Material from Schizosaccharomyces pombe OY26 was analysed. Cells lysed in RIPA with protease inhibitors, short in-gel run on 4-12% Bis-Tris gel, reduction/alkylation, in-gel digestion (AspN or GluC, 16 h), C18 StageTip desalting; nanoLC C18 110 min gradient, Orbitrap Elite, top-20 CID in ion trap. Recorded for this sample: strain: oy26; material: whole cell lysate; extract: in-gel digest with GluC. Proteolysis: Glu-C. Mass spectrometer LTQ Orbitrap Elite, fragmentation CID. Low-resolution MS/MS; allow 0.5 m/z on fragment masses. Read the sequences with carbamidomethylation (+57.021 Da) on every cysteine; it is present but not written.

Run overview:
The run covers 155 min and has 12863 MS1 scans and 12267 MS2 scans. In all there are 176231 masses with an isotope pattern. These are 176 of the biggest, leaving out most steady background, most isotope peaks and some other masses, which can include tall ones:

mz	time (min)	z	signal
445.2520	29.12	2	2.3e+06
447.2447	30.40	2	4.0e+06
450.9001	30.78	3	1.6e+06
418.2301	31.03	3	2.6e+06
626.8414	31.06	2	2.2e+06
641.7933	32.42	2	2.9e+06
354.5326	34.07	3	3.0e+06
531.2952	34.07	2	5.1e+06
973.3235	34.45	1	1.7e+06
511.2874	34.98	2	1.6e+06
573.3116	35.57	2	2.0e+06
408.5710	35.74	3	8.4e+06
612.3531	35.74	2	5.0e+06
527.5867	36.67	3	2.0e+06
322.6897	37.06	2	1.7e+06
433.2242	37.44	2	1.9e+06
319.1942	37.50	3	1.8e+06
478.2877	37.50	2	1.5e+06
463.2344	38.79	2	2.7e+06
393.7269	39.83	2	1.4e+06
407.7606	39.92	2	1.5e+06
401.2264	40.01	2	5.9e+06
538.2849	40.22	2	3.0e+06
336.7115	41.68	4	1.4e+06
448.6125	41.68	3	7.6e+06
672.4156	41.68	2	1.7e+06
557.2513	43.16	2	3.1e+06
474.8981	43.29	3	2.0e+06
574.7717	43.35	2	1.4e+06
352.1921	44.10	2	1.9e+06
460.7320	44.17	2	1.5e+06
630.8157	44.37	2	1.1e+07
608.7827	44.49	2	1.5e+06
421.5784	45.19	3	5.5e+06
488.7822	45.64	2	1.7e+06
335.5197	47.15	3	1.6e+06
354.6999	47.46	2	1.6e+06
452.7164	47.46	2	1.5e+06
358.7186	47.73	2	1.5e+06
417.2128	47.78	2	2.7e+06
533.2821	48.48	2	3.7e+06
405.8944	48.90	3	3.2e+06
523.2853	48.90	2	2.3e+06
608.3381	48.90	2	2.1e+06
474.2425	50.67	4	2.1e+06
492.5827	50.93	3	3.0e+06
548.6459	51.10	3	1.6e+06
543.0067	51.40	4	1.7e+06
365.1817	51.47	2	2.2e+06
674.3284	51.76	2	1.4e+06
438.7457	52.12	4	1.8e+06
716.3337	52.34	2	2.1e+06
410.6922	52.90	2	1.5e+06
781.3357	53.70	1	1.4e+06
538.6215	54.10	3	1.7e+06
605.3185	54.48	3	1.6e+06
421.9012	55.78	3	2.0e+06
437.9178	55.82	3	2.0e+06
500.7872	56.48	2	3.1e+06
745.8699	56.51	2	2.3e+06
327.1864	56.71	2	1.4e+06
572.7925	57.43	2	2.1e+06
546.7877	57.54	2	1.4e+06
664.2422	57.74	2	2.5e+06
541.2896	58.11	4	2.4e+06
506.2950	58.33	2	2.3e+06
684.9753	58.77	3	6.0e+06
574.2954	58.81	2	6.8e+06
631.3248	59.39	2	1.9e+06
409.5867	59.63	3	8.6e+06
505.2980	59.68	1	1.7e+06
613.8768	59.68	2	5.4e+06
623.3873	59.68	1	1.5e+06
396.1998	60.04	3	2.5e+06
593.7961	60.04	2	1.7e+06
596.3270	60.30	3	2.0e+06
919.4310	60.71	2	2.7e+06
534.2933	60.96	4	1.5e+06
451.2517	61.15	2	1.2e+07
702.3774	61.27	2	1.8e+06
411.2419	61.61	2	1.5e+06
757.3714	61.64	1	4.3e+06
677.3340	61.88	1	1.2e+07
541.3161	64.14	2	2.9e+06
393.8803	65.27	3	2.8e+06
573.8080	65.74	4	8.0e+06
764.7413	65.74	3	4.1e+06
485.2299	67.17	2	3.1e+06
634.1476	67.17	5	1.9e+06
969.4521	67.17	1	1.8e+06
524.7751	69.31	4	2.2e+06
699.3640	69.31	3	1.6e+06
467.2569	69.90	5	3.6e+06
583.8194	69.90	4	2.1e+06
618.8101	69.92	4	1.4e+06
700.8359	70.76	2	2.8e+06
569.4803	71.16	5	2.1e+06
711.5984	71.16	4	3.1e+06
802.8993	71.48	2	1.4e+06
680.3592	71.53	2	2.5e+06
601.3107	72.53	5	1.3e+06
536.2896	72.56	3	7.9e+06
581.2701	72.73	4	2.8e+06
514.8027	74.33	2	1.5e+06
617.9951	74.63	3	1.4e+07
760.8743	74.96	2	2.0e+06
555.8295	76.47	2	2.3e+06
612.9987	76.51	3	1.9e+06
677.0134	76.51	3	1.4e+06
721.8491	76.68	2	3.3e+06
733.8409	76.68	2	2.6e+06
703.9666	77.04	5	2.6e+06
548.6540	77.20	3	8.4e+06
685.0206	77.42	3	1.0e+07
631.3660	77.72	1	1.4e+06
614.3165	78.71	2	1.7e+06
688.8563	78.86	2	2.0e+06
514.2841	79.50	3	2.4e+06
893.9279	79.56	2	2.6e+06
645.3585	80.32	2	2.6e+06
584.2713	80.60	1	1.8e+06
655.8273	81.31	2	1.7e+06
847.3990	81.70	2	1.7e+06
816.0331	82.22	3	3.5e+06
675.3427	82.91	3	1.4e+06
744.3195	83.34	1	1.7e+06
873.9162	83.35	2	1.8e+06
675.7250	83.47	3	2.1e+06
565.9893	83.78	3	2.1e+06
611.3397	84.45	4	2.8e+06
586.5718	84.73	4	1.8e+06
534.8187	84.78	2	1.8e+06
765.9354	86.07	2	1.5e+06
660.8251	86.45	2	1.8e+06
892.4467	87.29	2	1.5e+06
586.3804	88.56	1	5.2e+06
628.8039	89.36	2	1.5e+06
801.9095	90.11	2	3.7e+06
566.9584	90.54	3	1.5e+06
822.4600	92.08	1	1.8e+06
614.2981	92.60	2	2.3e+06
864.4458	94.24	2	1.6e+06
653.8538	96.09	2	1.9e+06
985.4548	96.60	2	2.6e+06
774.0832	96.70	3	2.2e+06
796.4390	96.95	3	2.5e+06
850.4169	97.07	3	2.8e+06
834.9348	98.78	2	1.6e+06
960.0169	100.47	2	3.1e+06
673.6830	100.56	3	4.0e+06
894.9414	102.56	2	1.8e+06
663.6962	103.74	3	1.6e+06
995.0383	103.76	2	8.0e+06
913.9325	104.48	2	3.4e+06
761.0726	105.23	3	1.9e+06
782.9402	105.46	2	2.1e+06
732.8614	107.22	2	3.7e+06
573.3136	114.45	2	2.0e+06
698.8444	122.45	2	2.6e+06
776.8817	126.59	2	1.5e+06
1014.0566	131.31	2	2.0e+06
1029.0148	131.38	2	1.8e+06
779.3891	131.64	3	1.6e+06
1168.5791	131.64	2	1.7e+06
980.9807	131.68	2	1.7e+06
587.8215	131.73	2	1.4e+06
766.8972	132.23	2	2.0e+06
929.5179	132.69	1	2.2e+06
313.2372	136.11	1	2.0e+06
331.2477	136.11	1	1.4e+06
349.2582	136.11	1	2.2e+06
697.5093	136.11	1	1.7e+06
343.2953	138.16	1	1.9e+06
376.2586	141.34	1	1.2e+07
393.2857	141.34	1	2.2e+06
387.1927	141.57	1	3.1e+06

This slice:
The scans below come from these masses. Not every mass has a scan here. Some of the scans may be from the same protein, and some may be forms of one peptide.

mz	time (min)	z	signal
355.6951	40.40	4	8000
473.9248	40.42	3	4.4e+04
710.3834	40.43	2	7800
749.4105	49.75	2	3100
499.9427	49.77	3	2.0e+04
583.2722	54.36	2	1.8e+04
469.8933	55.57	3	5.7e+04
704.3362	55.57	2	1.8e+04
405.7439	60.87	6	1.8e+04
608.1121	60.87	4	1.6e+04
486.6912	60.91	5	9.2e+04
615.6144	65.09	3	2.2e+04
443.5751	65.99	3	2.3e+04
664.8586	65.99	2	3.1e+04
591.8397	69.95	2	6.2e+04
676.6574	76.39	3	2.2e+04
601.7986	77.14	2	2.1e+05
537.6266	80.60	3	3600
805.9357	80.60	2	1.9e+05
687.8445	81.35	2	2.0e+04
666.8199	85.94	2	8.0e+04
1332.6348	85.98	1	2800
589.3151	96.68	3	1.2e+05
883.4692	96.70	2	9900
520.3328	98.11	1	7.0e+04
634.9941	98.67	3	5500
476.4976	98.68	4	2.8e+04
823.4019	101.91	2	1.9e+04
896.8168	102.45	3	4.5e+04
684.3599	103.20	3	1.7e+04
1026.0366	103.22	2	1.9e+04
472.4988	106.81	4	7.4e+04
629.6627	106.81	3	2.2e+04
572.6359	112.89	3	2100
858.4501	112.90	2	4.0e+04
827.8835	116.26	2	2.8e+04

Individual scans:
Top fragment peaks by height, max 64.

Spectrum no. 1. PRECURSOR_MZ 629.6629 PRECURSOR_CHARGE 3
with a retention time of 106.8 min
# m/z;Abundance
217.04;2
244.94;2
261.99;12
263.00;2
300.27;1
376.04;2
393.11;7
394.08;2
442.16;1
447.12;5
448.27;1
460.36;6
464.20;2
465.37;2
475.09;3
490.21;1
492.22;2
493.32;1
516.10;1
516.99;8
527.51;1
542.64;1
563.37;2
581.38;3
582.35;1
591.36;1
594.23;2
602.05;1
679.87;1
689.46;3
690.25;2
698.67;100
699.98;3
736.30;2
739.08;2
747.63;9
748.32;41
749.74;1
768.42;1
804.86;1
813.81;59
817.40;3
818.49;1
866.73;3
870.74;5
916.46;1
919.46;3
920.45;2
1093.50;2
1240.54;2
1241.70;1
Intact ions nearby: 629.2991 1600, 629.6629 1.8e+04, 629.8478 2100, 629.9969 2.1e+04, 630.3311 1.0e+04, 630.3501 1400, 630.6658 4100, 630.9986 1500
Suggested sequence: FNMVFSEIPLRLFHH
Certainty: almost certain, 99%
Protein: Bifunctional purine biosynthesis protein ade10 (ade10, O74928)
Explained peaks:
b2-NH3: 244.94
b2: 261.99
b3-NH3: 376.04
b3: 393.11
b3 13C: 394.08
y7^2: 460.36
b4-NH3: 475.09
b4: 492.22
y8^2: 516.99
y11-H2O^2: 689.46
y11^2: 698.67
y12^2: 748.32
y13^2: 813.81
b14^2: 866.73
y14^2: 870.74
y7: 919.46
y7 13C: 920.45

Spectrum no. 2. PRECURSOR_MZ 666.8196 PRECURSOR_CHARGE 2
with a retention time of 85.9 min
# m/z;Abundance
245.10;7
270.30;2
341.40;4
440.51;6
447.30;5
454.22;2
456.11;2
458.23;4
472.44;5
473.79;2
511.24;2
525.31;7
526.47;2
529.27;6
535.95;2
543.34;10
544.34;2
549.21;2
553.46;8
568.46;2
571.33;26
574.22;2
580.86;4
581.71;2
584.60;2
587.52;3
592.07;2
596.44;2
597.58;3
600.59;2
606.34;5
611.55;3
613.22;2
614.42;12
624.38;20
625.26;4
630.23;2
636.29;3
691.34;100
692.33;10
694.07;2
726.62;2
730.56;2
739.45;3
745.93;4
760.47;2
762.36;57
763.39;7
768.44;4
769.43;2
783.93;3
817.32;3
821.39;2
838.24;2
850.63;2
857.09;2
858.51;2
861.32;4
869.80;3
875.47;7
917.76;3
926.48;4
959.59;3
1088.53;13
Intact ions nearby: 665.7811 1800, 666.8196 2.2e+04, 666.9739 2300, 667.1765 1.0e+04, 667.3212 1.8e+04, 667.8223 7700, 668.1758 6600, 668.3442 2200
Suggested sequence: VSDGVIAPGYEPE
Certainty: almost certain, 99%
Protein: Bifunctional purine biosynthesis protein ade10 (ade10, O74928)
Explained peaks:
y2: 245.10
b5: 458.23
a6: 543.34
b6: 571.33
a7: 614.42
b7-H2O: 624.38
b7-H2O 13C: 625.26
y6: 691.34
y6 13C: 692.33
b8: 739.45
y7: 762.36
y7 13C: 763.39
a9: 768.44
y8: 875.47
b10: 959.59
b11: 1088.53

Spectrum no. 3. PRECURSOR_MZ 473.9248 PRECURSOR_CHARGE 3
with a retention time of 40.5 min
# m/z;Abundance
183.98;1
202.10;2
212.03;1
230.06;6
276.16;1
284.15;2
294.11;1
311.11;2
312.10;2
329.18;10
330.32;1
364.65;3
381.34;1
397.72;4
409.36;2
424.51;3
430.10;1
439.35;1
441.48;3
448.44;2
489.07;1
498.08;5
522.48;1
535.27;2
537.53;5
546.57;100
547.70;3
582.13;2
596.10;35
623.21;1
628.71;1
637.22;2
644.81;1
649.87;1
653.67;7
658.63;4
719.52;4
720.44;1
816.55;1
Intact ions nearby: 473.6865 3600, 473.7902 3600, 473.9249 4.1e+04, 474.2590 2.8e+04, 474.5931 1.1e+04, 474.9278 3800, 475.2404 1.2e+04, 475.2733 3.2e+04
Suggested sequence: NDVPLRYGTKKE
Certainty: almost certain, 99%
Protein: Isopentenyl-diphosphate delta-isomerase (idi1, Q10132)
Explained peaks:
b2: 230.06
b3-NH3: 312.10
b3: 329.18
y9^3: 364.65
y10^3: 397.72
y7^2: 441.48
y8^2: 498.08
y9-H2O^2: 537.53
y9^2: 546.57
y10^2: 596.10
y11^2: 653.67

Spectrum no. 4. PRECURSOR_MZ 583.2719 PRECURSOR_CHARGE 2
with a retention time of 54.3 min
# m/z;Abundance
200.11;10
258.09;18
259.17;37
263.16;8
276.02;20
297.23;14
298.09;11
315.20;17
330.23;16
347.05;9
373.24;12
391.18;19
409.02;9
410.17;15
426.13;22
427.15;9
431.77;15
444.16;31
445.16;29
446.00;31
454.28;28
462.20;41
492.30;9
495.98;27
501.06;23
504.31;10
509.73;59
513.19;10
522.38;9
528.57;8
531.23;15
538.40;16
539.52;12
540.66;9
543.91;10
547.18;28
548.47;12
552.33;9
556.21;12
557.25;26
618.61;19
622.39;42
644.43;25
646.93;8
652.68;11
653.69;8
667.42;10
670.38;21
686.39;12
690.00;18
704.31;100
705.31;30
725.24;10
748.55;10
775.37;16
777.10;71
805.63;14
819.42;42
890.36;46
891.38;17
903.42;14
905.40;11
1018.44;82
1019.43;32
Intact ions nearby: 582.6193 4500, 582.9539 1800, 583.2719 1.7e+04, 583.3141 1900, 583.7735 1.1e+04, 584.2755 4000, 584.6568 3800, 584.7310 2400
Suggested sequence: FDKAIEDAQE
Certainty: almost certain, 98%
Protein: 26S proteasome regulatory subunit rpn7 (rpn7, Q10335)
Explained peaks:
y2-H2O: 258.09
b2: 263.16
y2: 276.02
y3: 347.05
b3-H2O: 373.24
b3: 391.18
b4-H2O: 444.16
y4 or b4: 462.20
y9^2 or b9^2: 509.73
b5-H2O: 557.25
y6: 704.31
y6 13C: 705.31
y7: 775.37
b7: 819.42
b8: 890.36
b8 13C: 891.38
y8: 903.42
y9: 1018.44
y9 13C: 1019.43

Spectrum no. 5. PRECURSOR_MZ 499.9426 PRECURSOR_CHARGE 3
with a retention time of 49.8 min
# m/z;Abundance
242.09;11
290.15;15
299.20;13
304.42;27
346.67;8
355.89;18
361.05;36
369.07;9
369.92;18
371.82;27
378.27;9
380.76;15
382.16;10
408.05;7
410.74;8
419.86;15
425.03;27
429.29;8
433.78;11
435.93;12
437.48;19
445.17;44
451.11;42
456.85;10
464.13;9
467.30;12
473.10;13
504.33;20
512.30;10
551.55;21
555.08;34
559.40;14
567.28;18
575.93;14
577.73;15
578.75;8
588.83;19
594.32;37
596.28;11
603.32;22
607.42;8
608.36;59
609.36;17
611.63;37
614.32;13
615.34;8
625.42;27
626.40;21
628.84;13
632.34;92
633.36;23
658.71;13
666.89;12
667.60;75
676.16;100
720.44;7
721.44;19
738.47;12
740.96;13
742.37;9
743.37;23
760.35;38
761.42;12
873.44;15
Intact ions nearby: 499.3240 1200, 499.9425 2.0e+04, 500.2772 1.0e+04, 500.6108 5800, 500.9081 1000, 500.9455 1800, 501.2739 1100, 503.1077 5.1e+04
Suggested sequence: QNRLLLQQRAEE
Certainty: almost certain, 99%
Protein: Isopentenyl-diphosphate delta-isomerase (idi1, Q10132)
Explained peaks:
b6^2: 369.92
y6^2: 380.76
b10^3: 408.05
b7^2: 433.78
y7^2: 437.48
b11^3: 451.11
y4: 504.33
b4: 512.30
b9^2: 575.93
b5-H2O: 607.42
b5-NH3: 608.36
b5-NH3 13C: 609.36
b10^2: 611.63
y5-H2O: 614.32
b5: 625.42
y5: 632.34
y5 13C: 633.36
b11^2: 676.16
b6-H2O: 720.44
b6: 738.47
y6: 760.35
y6 13C: 761.42
y7: 873.44

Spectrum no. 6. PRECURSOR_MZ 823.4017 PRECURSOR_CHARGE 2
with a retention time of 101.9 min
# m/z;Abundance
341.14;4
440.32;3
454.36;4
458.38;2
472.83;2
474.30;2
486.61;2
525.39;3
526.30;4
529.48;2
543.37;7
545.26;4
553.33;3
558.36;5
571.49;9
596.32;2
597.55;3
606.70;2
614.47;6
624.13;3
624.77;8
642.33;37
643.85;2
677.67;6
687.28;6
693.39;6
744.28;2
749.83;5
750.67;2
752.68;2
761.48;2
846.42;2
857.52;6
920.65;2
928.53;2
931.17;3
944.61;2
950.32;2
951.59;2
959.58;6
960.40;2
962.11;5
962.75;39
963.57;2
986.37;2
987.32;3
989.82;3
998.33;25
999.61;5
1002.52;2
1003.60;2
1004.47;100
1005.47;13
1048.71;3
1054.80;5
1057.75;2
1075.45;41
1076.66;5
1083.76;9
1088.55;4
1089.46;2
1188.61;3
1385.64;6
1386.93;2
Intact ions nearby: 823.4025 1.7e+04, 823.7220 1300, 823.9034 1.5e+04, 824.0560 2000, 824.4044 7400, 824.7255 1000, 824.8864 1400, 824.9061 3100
Relative to scan 2, the neutral mass is about 313.16 Da heavier. Recurring here: scan 2's b6, b10 and b11. Moved by the same mass: scan 2's y2 to 558.36 (y5 here), y6 to 1004.47 (y9 here), y7 to 1075.45 (y10 here), y8 to 1188.61 (y11 here).
Suggested sequence: VSDGVIAPGYEPEALE
Certainty: highly likely, 90%
Protein: Bifunctional purine biosynthesis protein ade10 (ade10, O74928)
Explained peaks:
b4-H2O: 341.14
b5-H2O: 440.32
a6: 543.37
b6-H2O: 553.33
y5: 558.36
b6: 571.49
a7: 614.47
b7: 642.33
y6: 687.28
b10: 959.58
b10 13C: 960.40
y9: 1004.47
y9 13C: 1005.47
y10: 1075.45
b11: 1088.55
b11 13C: 1089.46
y11: 1188.61
b14: 1385.64

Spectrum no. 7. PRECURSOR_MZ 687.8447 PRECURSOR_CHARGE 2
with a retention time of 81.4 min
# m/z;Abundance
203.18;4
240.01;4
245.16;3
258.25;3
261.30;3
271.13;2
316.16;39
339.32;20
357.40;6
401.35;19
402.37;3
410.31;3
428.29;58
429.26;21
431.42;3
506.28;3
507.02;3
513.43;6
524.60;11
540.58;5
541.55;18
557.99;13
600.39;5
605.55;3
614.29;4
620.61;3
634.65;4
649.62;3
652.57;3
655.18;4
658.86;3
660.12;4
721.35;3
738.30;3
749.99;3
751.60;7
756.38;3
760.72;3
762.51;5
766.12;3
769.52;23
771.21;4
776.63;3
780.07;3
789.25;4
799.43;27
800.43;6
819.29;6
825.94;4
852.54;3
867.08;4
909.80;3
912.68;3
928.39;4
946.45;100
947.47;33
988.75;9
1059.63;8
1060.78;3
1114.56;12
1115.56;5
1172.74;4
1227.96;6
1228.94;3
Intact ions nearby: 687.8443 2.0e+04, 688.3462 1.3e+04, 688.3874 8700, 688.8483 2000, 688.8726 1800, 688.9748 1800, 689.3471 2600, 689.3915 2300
Suggested sequence: MALIPKSEEDLE
Certainty: almost certain, 98%
Protein: Uncharacterized protein C57A7.06 (SPAC57A7.06, P87137)
Explained peaks:
b2: 203.18
y2: 261.30
b3: 316.16
a4: 401.35
b4: 429.26
b10^2: 557.99
y6: 721.35
b8-H2O: 852.54
y8-H2O: 928.39
y8: 946.45
y8 13C: 947.47
y9: 1059.63
y9 13C: 1060.78
b10: 1114.56
b10 13C: 1115.56
y10: 1172.74

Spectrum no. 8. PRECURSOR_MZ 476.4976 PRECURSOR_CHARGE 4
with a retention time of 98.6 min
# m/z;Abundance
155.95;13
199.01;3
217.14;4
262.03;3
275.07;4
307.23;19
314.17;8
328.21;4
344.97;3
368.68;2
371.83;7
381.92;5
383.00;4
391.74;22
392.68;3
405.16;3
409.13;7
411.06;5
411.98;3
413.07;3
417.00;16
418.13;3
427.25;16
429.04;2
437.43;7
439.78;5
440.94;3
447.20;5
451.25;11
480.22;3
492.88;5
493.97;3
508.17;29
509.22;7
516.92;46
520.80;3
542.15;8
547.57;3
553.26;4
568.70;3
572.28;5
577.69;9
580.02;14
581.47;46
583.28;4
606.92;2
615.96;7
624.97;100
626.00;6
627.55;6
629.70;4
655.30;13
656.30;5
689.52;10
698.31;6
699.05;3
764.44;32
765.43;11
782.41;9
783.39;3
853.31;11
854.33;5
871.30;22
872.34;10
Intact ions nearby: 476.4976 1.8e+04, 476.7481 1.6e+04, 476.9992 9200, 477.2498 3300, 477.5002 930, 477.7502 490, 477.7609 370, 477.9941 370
Compared with scan 1, this peptide measures about 15.99 Da heavier. The peaks in common include scan 1's b2, y8^2 and y11^2. Shifted by that mass: that scan's b3 to 409.13, b4 to 508.17.
Suggested sequence: FNM[Oxidation]VFSEIPLRLFHH
Certainty: almost certain, 99%
Protein: Bifunctional purine biosynthesis protein ade10 (ade10, O74928)
Explained peaks:
y1: 155.95
b2: 262.03
y7^3: 307.23
b3: 409.13
y10^3: 417.00
b7-H2O^2: 427.25
b4: 508.17
b4 13C: 509.22
y8^2: 516.92
y4: 553.26
y9^2: 581.47
y10^2: 624.97
b5: 655.30
b5 13C: 656.30
y11-H2O^2: 689.52
y11^2: 698.31
b7-H2O: 853.31
b7: 871.30
b7 13C: 872.34

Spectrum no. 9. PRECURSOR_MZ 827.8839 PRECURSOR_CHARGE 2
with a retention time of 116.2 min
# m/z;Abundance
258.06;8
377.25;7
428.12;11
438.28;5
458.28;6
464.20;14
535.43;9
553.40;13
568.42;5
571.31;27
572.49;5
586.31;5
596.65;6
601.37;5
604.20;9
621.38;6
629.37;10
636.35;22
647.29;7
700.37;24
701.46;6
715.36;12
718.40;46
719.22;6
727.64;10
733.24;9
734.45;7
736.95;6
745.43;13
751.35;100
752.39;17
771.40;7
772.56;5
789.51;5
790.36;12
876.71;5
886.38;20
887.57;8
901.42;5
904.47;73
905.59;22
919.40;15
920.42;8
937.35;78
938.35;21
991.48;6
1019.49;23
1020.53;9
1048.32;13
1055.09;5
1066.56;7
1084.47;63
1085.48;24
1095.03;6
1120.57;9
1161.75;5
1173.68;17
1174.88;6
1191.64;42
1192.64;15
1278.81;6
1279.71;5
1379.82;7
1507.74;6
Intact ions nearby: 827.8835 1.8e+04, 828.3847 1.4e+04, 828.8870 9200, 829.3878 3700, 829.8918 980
Suggested sequence: LAADSIFWDTASTQE
Certainty: almost certain, 99%
Protein: S-phase delaying protein 2 (spd2, G2TRL7)
Explained peaks:
y2-H2O: 258.06
y3: 377.25
b5: 458.28
y4: 464.20
y5: 535.43
b6-H2O: 553.40
b6: 571.31
b6 13C: 572.49
y6: 636.35
b7-H2O: 700.37
b7-H2O 13C: 701.46
b7: 718.40
b7 13C: 719.22
y7-H2O: 733.24
y7: 751.35
y7 13C: 752.39
b8-H2O: 886.38
b8-H2O 13C: 887.57
b8: 904.47
b8 13C: 905.59
y8-H2O: 919.40
y8: 937.35
y8 13C: 938.35
a9: 991.48
b9: 1019.49
b9 13C: 1020.53
y9-H2O: 1066.56
y9: 1084.47
y9 13C: 1085.48
b10: 1120.57
b11-H2O: 1173.68
b11-H2O 13C: 1174.88
b11: 1191.64
b11 13C: 1192.64
b12: 1278.81
b12 13C: 1279.71
b13: 1379.82
b14: 1507.74

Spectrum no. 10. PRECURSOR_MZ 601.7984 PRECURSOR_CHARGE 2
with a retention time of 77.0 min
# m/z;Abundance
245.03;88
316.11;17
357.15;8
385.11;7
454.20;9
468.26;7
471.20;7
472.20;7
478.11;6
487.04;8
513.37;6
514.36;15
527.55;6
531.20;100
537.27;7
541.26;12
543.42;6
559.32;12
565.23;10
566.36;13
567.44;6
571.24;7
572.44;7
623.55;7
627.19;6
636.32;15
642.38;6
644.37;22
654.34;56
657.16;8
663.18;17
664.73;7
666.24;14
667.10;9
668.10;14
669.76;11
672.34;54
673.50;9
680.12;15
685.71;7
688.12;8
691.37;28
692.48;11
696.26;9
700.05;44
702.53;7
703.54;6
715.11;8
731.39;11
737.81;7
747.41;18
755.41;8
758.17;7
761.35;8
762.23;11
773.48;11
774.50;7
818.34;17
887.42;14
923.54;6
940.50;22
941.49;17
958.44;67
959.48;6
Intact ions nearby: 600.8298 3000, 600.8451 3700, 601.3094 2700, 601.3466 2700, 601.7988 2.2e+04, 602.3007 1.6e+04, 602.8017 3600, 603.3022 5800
Suggested sequence: VADVSSITNAPE
Certainty: almost certain, 99%
Protein: Bifunctional purine biosynthesis protein ade10 (ade10, O74928)
Explained peaks:
y2: 245.03
y3: 316.11
a4: 357.15
b4: 385.11
b5-H2O: 454.20
b5: 472.20
y5: 531.20
b6-H2O: 541.26
b6: 559.32
y6-NH3: 627.19
y6: 644.37
b7-H2O: 654.34
b7: 672.34
b7 13C: 673.50
y7: 731.39
b8-H2O: 755.41
b8: 773.48
b8 13C: 774.50
y8: 818.34
b9: 887.42
b10-H2O: 940.50
b10-H2O 13C: 941.49
b10: 958.44
b10 13C: 959.48

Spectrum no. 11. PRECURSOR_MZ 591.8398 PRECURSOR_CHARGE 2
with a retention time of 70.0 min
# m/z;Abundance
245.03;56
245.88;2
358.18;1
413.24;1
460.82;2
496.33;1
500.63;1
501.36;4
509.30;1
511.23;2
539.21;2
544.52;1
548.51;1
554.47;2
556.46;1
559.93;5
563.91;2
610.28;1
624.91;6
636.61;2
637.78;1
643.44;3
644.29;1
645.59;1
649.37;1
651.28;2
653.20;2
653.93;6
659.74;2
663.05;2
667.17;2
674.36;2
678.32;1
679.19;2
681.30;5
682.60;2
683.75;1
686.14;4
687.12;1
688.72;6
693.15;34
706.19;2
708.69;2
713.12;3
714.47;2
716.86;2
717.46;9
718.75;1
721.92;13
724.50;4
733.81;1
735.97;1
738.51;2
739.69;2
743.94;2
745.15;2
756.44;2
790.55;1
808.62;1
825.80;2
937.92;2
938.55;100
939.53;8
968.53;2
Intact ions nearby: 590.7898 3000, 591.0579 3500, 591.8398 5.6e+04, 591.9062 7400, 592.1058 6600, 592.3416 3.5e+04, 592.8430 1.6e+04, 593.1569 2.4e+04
Suggested sequence: TIAKPNVTIPE
Certainty: almost certain, 99%
Protein: Bifunctional purine biosynthesis protein ade10 (ade10, O74928)
Explained peaks:
y2: 245.03
b7: 724.50
b9: 938.55
b9 13C: 939.53

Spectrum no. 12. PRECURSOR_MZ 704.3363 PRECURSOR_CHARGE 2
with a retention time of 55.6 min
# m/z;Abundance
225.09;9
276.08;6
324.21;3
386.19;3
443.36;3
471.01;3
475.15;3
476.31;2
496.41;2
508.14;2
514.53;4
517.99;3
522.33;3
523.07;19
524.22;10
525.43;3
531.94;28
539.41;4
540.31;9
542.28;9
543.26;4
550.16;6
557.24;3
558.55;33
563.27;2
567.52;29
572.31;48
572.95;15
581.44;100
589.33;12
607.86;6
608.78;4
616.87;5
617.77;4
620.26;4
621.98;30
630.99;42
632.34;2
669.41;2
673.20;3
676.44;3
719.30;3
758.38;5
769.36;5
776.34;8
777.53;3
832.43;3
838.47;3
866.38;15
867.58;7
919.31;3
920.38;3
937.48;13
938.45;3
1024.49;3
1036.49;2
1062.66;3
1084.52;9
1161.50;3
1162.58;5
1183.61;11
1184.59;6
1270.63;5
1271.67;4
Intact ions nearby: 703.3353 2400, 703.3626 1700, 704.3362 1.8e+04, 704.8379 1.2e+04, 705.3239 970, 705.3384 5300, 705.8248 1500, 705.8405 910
Suggested sequence: HSVFAPHGDNVVE
Certainty: almost certain, 99%
Protein: Probable lysophospholipase 3 (plb3, O13857)
Explained peaks:
b2: 225.09
b3: 324.21
b10^2: 531.94
b5: 542.28
b5 13C: 543.26
y5-H2O: 557.24
b11-H2O^2: 572.31
b11^2: 581.44
b12-H2O^2: 621.98
b12^2: 630.99
y6: 632.34
b7-H2O: 758.38
y7: 769.36
b7: 776.34
b7 13C: 777.53
y8: 866.38
y9: 937.48
y9 13C: 938.45
y10: 1084.52
b11: 1161.50
y11: 1183.61
y11 13C: 1184.59
y12: 1270.63
y12 13C: 1271.67

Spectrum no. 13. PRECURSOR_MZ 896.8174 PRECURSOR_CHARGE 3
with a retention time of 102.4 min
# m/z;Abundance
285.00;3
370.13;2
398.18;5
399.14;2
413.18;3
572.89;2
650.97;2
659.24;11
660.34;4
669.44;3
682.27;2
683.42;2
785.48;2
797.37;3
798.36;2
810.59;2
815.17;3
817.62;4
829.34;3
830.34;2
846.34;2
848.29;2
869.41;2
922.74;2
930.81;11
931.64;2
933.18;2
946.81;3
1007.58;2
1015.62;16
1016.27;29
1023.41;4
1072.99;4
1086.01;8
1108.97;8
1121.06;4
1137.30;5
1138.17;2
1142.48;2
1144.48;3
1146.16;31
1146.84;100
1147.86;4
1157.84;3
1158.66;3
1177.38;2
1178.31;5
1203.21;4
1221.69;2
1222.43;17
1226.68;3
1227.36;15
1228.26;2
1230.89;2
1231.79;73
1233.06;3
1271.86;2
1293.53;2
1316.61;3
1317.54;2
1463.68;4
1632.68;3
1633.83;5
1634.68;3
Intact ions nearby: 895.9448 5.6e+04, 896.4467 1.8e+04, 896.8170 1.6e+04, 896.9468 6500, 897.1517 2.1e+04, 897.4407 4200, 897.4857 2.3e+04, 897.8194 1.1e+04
Suggested sequence: NIGIPAAASFKHVSPAGAAVGLPLSDVE
Certainty: highly likely, 90%
Protein: Bifunctional purine biosynthesis protein ade10 (ade10, O74928)
Explained peaks:
b3: 285.00
b4: 398.18
y6: 659.24
y6 13C: 660.34
y8: 829.34
y8 13C: 830.34
b20^2: 930.81
b22^2: 1015.62
y24^2: 1146.16

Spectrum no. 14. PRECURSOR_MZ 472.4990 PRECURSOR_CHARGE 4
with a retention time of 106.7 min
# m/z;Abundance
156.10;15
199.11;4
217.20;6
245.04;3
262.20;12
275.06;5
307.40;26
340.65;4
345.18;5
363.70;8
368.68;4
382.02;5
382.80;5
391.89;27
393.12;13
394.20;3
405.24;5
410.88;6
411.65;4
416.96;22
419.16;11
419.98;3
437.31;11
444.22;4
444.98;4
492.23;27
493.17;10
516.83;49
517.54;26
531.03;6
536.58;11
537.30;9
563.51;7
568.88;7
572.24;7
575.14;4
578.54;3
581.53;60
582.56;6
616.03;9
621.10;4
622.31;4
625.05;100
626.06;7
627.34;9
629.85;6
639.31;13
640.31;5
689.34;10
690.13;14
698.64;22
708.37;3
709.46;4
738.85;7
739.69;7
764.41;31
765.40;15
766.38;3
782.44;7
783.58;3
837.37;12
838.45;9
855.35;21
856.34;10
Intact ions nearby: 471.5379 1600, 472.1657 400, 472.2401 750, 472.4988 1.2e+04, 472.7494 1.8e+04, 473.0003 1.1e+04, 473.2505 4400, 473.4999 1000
Same neutral mass as scan 1, in a different charge state and at about the same time. Shared peaks include scan 1's b2, b4, y8^2 and y11^2.
Suggested sequence: FNMVFSEIPLRLFHH
Certainty: almost certain, 99%
Protein: Bifunctional purine biosynthesis protein ade10 (ade10, O74928)
Explained peaks:
y1: 156.10
b2: 262.20
y7^3: 307.40
y10^3: 416.96
b7-H2O^2: 419.16
b4: 492.23
b4 13C: 493.17
y8^2: 516.83
y9^2: 581.53
y10-H2O^2: 616.03
b5-NH3: 622.31
y10^2: 625.05
b5: 639.31
b5 13C: 640.31
y11-H2O^2: 689.34
y11^2: 698.64
b6-H2O: 708.37
y5: 709.46
b7-H2O: 837.37
b7: 855.35
b7 13C: 856.34

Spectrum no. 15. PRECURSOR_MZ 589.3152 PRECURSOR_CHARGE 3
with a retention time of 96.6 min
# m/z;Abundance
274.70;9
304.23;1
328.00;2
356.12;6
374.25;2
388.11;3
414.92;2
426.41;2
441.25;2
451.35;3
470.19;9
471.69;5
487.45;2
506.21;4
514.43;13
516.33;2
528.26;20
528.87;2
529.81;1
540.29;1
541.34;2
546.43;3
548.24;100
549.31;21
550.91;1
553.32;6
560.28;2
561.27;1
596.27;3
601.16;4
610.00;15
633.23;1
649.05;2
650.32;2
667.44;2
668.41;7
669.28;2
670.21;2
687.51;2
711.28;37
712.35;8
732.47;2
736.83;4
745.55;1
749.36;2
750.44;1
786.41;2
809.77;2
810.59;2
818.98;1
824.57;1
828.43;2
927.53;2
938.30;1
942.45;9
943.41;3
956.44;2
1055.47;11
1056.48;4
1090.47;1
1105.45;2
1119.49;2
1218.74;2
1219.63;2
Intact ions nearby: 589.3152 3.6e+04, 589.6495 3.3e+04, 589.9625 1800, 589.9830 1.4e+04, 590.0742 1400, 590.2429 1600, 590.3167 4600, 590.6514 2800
Suggested sequence: KIDIVVCNLYPFRE
Certainty: almost certain, 99%
Protein: Bifunctional purine biosynthesis protein ade10 (ade10, O74928)
Explained peaks:
y4^2: 274.70
y5^2: 356.12
b7^2: 414.92
b4 or y7^2: 470.19
b8^2: 471.69
b9^2: 528.26
y4: 548.24
y4 13C: 549.31
b10^2: 610.00
b6: 668.41
b6 13C: 669.28
y5: 711.28
y5 13C: 712.35
b7: 828.43
b8: 942.45
b8 13C: 943.41
b9: 1055.47
b9 13C: 1056.48

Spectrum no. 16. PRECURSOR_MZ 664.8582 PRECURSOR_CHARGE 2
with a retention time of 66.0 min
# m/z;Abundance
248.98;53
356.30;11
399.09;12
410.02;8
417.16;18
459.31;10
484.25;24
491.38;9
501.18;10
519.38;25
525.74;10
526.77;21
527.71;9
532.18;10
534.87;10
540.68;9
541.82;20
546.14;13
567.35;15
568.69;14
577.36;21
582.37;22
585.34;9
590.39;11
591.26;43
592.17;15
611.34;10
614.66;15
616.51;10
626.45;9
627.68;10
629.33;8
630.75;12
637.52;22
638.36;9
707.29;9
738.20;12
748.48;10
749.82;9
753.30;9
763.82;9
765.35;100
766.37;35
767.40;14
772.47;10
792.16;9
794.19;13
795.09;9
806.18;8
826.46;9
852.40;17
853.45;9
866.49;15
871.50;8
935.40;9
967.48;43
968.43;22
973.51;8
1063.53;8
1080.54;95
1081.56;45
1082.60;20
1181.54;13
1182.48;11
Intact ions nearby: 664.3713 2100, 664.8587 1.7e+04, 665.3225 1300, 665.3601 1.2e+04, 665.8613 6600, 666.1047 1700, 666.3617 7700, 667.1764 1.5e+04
Suggested sequence: KKVYFVSDITE
Certainty: almost certain, 99%
Protein: Bifunctional purine biosynthesis protein ade10 (ade10, O74928)
Explained peaks:
y2: 248.98
b3: 356.30
b4-H2O: 501.18
b4: 519.38
y5-H2O: 546.14
b10^2: 591.26
b6: 765.35
b6 13C: 766.37
b7: 852.40
b7 13C: 853.45
b8: 967.48
b8 13C: 968.43
y8: 973.51
b9-NH3: 1063.53
b9: 1080.54
b9 13C: 1081.56
b10: 1181.54

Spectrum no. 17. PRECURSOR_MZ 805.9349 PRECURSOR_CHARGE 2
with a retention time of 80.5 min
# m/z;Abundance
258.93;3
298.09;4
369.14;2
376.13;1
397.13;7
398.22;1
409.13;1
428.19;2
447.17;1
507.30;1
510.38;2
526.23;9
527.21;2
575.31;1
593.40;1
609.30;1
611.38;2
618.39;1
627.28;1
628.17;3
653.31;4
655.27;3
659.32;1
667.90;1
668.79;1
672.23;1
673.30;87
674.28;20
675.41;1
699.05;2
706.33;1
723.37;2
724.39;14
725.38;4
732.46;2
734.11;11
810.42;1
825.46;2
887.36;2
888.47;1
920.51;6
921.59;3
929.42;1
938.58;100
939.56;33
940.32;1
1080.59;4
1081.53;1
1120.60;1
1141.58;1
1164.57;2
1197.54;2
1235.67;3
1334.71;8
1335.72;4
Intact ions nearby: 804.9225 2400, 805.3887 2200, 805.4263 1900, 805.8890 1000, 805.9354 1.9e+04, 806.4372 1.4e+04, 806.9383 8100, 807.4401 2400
Compared with scan 11, this peptide measures about 428.19 Da heavier. The peaks in common include that scan's b7 and b9. Moved by the same mass: scan 11's y2 to 673.30 (y6 here).
Suggested sequence: TIAKPNVTIPEAVEE
Certainty: almost certain, 99%
Protein: Bifunctional purine biosynthesis protein ade10 (ade10, O74928)
Explained peaks:
y2-H2O: 258.93
y3: 376.13
b4-NH3: 397.13
b4-NH3 13C: 398.22
y4: 447.17
y6-H2O: 655.27
y6: 673.30
y6 13C: 674.28
y13^2: 699.05
b7: 724.39
b7 13C: 725.38
b8: 825.46
b9-H2O: 920.51
b9: 938.58
b9 13C: 939.56
b11: 1164.57
y11: 1197.54
b12: 1235.67
b13: 1334.71
b13 13C: 1335.72

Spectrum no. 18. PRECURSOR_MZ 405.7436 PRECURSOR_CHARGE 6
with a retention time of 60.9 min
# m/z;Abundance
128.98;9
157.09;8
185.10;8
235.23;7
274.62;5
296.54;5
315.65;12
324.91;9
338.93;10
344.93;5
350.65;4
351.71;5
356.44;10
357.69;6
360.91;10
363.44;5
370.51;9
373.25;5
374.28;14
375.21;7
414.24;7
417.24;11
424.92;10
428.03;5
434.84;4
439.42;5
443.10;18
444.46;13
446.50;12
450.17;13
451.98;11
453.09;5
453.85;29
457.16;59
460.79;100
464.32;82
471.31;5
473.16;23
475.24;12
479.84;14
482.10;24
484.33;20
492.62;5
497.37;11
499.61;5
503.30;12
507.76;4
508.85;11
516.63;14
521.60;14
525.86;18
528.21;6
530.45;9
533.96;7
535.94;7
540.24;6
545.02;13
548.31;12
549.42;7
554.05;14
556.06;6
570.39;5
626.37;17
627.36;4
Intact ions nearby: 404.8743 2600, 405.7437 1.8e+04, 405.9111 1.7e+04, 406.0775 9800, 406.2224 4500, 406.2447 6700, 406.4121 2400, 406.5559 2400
Suggested sequence: LAKALTSKGVKLLGSGGTAKMIRE
Certainty: almost certain, 99%
Protein: Bifunctional purine biosynthesis protein ade10 (ade10, O74928)
Explained peaks:
a2 or b3^2: 157.09
b2: 185.10
y5^2: 338.93
y3: 417.24
y7^2: 424.92
b5: 497.37
y4: 548.31

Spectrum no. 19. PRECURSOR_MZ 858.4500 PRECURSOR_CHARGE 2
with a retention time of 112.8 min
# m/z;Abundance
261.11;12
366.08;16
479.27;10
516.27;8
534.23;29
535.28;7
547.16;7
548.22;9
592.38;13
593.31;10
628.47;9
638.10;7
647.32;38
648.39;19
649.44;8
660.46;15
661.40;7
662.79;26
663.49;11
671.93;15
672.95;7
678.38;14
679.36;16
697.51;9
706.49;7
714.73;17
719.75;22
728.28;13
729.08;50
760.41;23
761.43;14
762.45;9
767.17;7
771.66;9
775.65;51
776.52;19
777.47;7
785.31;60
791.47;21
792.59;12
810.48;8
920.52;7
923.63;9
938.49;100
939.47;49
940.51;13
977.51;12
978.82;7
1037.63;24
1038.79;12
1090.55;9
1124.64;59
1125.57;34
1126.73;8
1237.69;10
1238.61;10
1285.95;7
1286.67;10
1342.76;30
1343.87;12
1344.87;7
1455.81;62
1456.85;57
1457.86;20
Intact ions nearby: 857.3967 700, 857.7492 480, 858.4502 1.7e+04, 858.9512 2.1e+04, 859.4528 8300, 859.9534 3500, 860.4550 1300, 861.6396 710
Suggested sequence: MYALLSVYDKTGLLE
Certainty: almost certain, 99%
Protein: Bifunctional purine biosynthesis protein ade10 (ade10, O74928)
Explained peaks:
y2: 261.11
b3: 366.08
b4: 479.27
b5: 592.38
y6: 660.46
b12^2: 671.93
b6: 679.36
b7-H2O: 760.41
b7-H2O 13C: 761.43
y7: 775.65
y7 13C: 776.52
b14^2: 785.31
y8-H2O: 920.52
y8: 938.49
y8 13C: 939.47
y9: 1037.63
y9 13C: 1038.79
y10: 1124.64
y10 13C: 1125.57
y11: 1237.69
b12: 1342.76
b12 13C: 1343.87
b13: 1455.81
b13 13C: 1456.85

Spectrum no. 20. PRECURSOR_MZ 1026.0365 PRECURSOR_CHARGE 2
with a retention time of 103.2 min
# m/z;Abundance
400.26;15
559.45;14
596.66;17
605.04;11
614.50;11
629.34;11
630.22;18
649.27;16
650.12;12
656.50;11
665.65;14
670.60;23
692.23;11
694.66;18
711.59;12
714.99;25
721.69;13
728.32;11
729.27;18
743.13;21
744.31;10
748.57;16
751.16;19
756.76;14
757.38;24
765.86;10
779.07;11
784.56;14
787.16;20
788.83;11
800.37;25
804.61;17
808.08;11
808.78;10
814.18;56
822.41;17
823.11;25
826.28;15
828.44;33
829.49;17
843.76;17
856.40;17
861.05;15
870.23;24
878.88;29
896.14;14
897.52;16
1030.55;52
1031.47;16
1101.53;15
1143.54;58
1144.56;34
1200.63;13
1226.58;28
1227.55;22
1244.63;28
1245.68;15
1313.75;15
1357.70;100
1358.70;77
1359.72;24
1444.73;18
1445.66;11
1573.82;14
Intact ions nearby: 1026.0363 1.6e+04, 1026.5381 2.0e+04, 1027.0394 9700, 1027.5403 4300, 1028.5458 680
Suggested sequence: [Acetyl]-TEKARTVSDLTISQAIFE
Certainty: almost certain, 99%
Protein: 26S proteasome regulatory subunit rpn7 (rpn7, Q10335)
Explained peaks:
b6: 729.27
a7: 800.37
b7: 828.44
b7 13C: 829.49
b8-H2O: 897.52
b9: 1030.55
b9 13C: 1031.47
b10: 1143.54
b10 13C: 1144.56
b11-H2O: 1226.58
b11-H2O 13C: 1227.55
b11: 1244.63
b11 13C: 1245.68
b12: 1357.70
b12 13C: 1358.70
b13: 1444.73
b13 13C: 1445.66

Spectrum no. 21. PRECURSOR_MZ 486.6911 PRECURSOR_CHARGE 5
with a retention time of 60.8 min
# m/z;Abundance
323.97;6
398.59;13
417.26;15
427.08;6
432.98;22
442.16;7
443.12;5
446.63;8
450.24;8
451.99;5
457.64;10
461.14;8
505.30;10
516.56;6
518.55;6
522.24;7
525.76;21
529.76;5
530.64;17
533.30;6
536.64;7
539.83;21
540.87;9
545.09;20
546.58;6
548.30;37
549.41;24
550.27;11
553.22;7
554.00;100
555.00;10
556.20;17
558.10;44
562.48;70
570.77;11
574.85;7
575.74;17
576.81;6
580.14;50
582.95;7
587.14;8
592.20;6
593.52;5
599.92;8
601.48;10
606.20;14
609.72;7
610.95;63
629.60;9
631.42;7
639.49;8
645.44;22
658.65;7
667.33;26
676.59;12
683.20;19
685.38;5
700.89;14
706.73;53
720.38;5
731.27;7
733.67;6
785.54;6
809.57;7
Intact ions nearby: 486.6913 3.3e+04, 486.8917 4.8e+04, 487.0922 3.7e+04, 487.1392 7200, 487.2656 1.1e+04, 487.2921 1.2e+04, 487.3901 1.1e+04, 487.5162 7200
Suggested sequence: LAKALTSKGVKLLGSGGTAKMIRE
Certainty: almost certain, 99%
Protein: Bifunctional purine biosynthesis protein ade10 (ade10, O74928)
Explained peaks:
y3: 417.26
y4: 548.30
y11^2: 554.00
b12^2: 606.20
b7-H2O or y13^2: 667.33
b7: 685.38
y21^3: 706.73

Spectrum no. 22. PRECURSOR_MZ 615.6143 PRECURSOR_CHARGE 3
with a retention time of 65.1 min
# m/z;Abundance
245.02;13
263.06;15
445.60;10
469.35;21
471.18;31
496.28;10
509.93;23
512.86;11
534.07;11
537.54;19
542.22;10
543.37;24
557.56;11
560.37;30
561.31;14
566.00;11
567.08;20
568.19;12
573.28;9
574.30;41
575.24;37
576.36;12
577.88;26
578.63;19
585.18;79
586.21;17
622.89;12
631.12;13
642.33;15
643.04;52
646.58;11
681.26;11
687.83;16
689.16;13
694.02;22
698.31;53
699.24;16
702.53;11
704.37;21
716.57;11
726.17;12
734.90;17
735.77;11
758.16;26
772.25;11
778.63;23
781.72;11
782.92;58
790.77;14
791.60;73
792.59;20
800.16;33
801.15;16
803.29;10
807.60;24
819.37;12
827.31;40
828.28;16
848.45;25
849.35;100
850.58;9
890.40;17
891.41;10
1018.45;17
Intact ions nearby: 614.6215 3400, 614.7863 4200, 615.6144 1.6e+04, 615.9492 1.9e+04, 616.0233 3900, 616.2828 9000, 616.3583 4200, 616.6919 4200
Against scan 4, the neutral mass is about 679.29 Da heavier. Recurring here: that scan's b2, b7 and b8.
Suggested sequence: FDKAIEDAQELNGEHE
Certainty: almost certain, 99%
Protein: 26S proteasome regulatory subunit rpn7 (rpn7, Q10335)
Explained peaks:
b2-H2O: 245.02
b2: 263.06
b8^2: 445.60
y4: 471.18
b9^2: 509.93
b10^2: 574.30
y5: 585.18
y5 13C: 586.21
y6-NH3: 681.26
b12^2: 687.83
y6: 698.31
y6 13C: 699.24
b6: 704.37
b13^2: 716.57
y14^2: 791.60
b7: 819.37
y7: 827.31
y7 13C: 828.28
y15^2 or b15^2: 849.35
b8: 890.40
b8 13C: 891.41
b9: 1018.45

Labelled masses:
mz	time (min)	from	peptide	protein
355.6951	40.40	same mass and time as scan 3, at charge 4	NDVPLRYGTKKE	idi1
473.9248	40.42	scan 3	NDVPLRYGTKKE	idi1
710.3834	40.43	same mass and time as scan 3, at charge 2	NDVPLRYGTKKE	idi1
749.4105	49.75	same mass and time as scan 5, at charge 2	QNRLLLQQRAEE	idi1
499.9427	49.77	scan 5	QNRLLLQQRAEE	idi1
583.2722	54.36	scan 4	FDKAIEDAQE	rpn7
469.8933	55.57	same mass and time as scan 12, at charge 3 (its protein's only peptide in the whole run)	HSVFAPHGDNVVE	plb3 (rests on one peptide)
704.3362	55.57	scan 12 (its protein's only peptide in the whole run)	HSVFAPHGDNVVE	plb3 (rests on one peptide)
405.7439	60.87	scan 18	LAKALTSKGVKLLGSGGTAKMIRE	ade10
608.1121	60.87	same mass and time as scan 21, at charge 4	LAKALTSKGVKLLGSGGTAKMIRE	ade10
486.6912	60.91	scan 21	LAKALTSKGVKLLGSGGTAKMIRE	ade10
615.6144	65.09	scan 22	FDKAIEDAQELNGEHE	rpn7
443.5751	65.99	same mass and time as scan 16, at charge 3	KKVYFVSDITE	ade10
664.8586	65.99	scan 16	KKVYFVSDITE	ade10
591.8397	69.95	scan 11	TIAKPNVTIPE	ade10
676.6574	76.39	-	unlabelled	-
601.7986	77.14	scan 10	VADVSSITNAPE	ade10
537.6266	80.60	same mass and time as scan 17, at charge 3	TIAKPNVTIPEAVEE	ade10
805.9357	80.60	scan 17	TIAKPNVTIPEAVEE	ade10
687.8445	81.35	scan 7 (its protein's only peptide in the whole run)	MALIPKSEEDLE	SPAC57A7.06 (rests on one peptide)
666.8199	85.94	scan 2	VSDGVIAPGYEPE	ade10
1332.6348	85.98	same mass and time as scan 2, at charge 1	VSDGVIAPGYEPE	ade10
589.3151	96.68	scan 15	KIDIVVCNLYPFRE	ade10
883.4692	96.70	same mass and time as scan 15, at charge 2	KIDIVVCNLYPFRE	ade10
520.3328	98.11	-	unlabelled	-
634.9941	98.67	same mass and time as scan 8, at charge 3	FNM[Oxidation]VFSEIPLRLFHH	ade10
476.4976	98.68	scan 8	FNM[Oxidation]VFSEIPLRLFHH	ade10
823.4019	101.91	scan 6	VSDGVIAPGYEPEALE	ade10
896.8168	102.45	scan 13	NIGIPAAASFKHVSPAGAAVGLPLSDVE	ade10
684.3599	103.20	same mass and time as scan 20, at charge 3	[Acetyl]-TEKARTVSDLTISQAIFE	rpn7
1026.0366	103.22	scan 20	[Acetyl]-TEKARTVSDLTISQAIFE	rpn7
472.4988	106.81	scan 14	FNMVFSEIPLRLFHH	ade10
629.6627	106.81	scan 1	FNMVFSEIPLRLFHH	ade10
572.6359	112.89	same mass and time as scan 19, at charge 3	MYALLSVYDKTGLLE	ade10
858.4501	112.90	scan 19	MYALLSVYDKTGLLE	ade10
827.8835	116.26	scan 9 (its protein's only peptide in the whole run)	LAADSIFWDTASTQE	spd2 (rests on one peptide)

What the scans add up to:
- Scans 1, 2, 6, 8, 10, 11, 13, 14, 15, 16, 17, 18, 19 and 21: 11 peptides of Bifunctional purine biosynthesis protein ade10 (ade10, O74928). These scans cover residues 1-39, 44-55, 91-119, 249-287, 329-344 and 571-585 of its 585 residues.
- Scans 3 and 5: 2 peptides of Isopentenyl-diphosphate delta-isomerase (idi1, Q10132). These scans cover residues 30-41 and 65-76 of its 229 residues.
- Scans 4, 20 and 22: 3 peptides of 26S proteasome regulatory subunit rpn7 (rpn7, Q10335). These scans cover residues 2-19 and 83-98 of its 397 residues.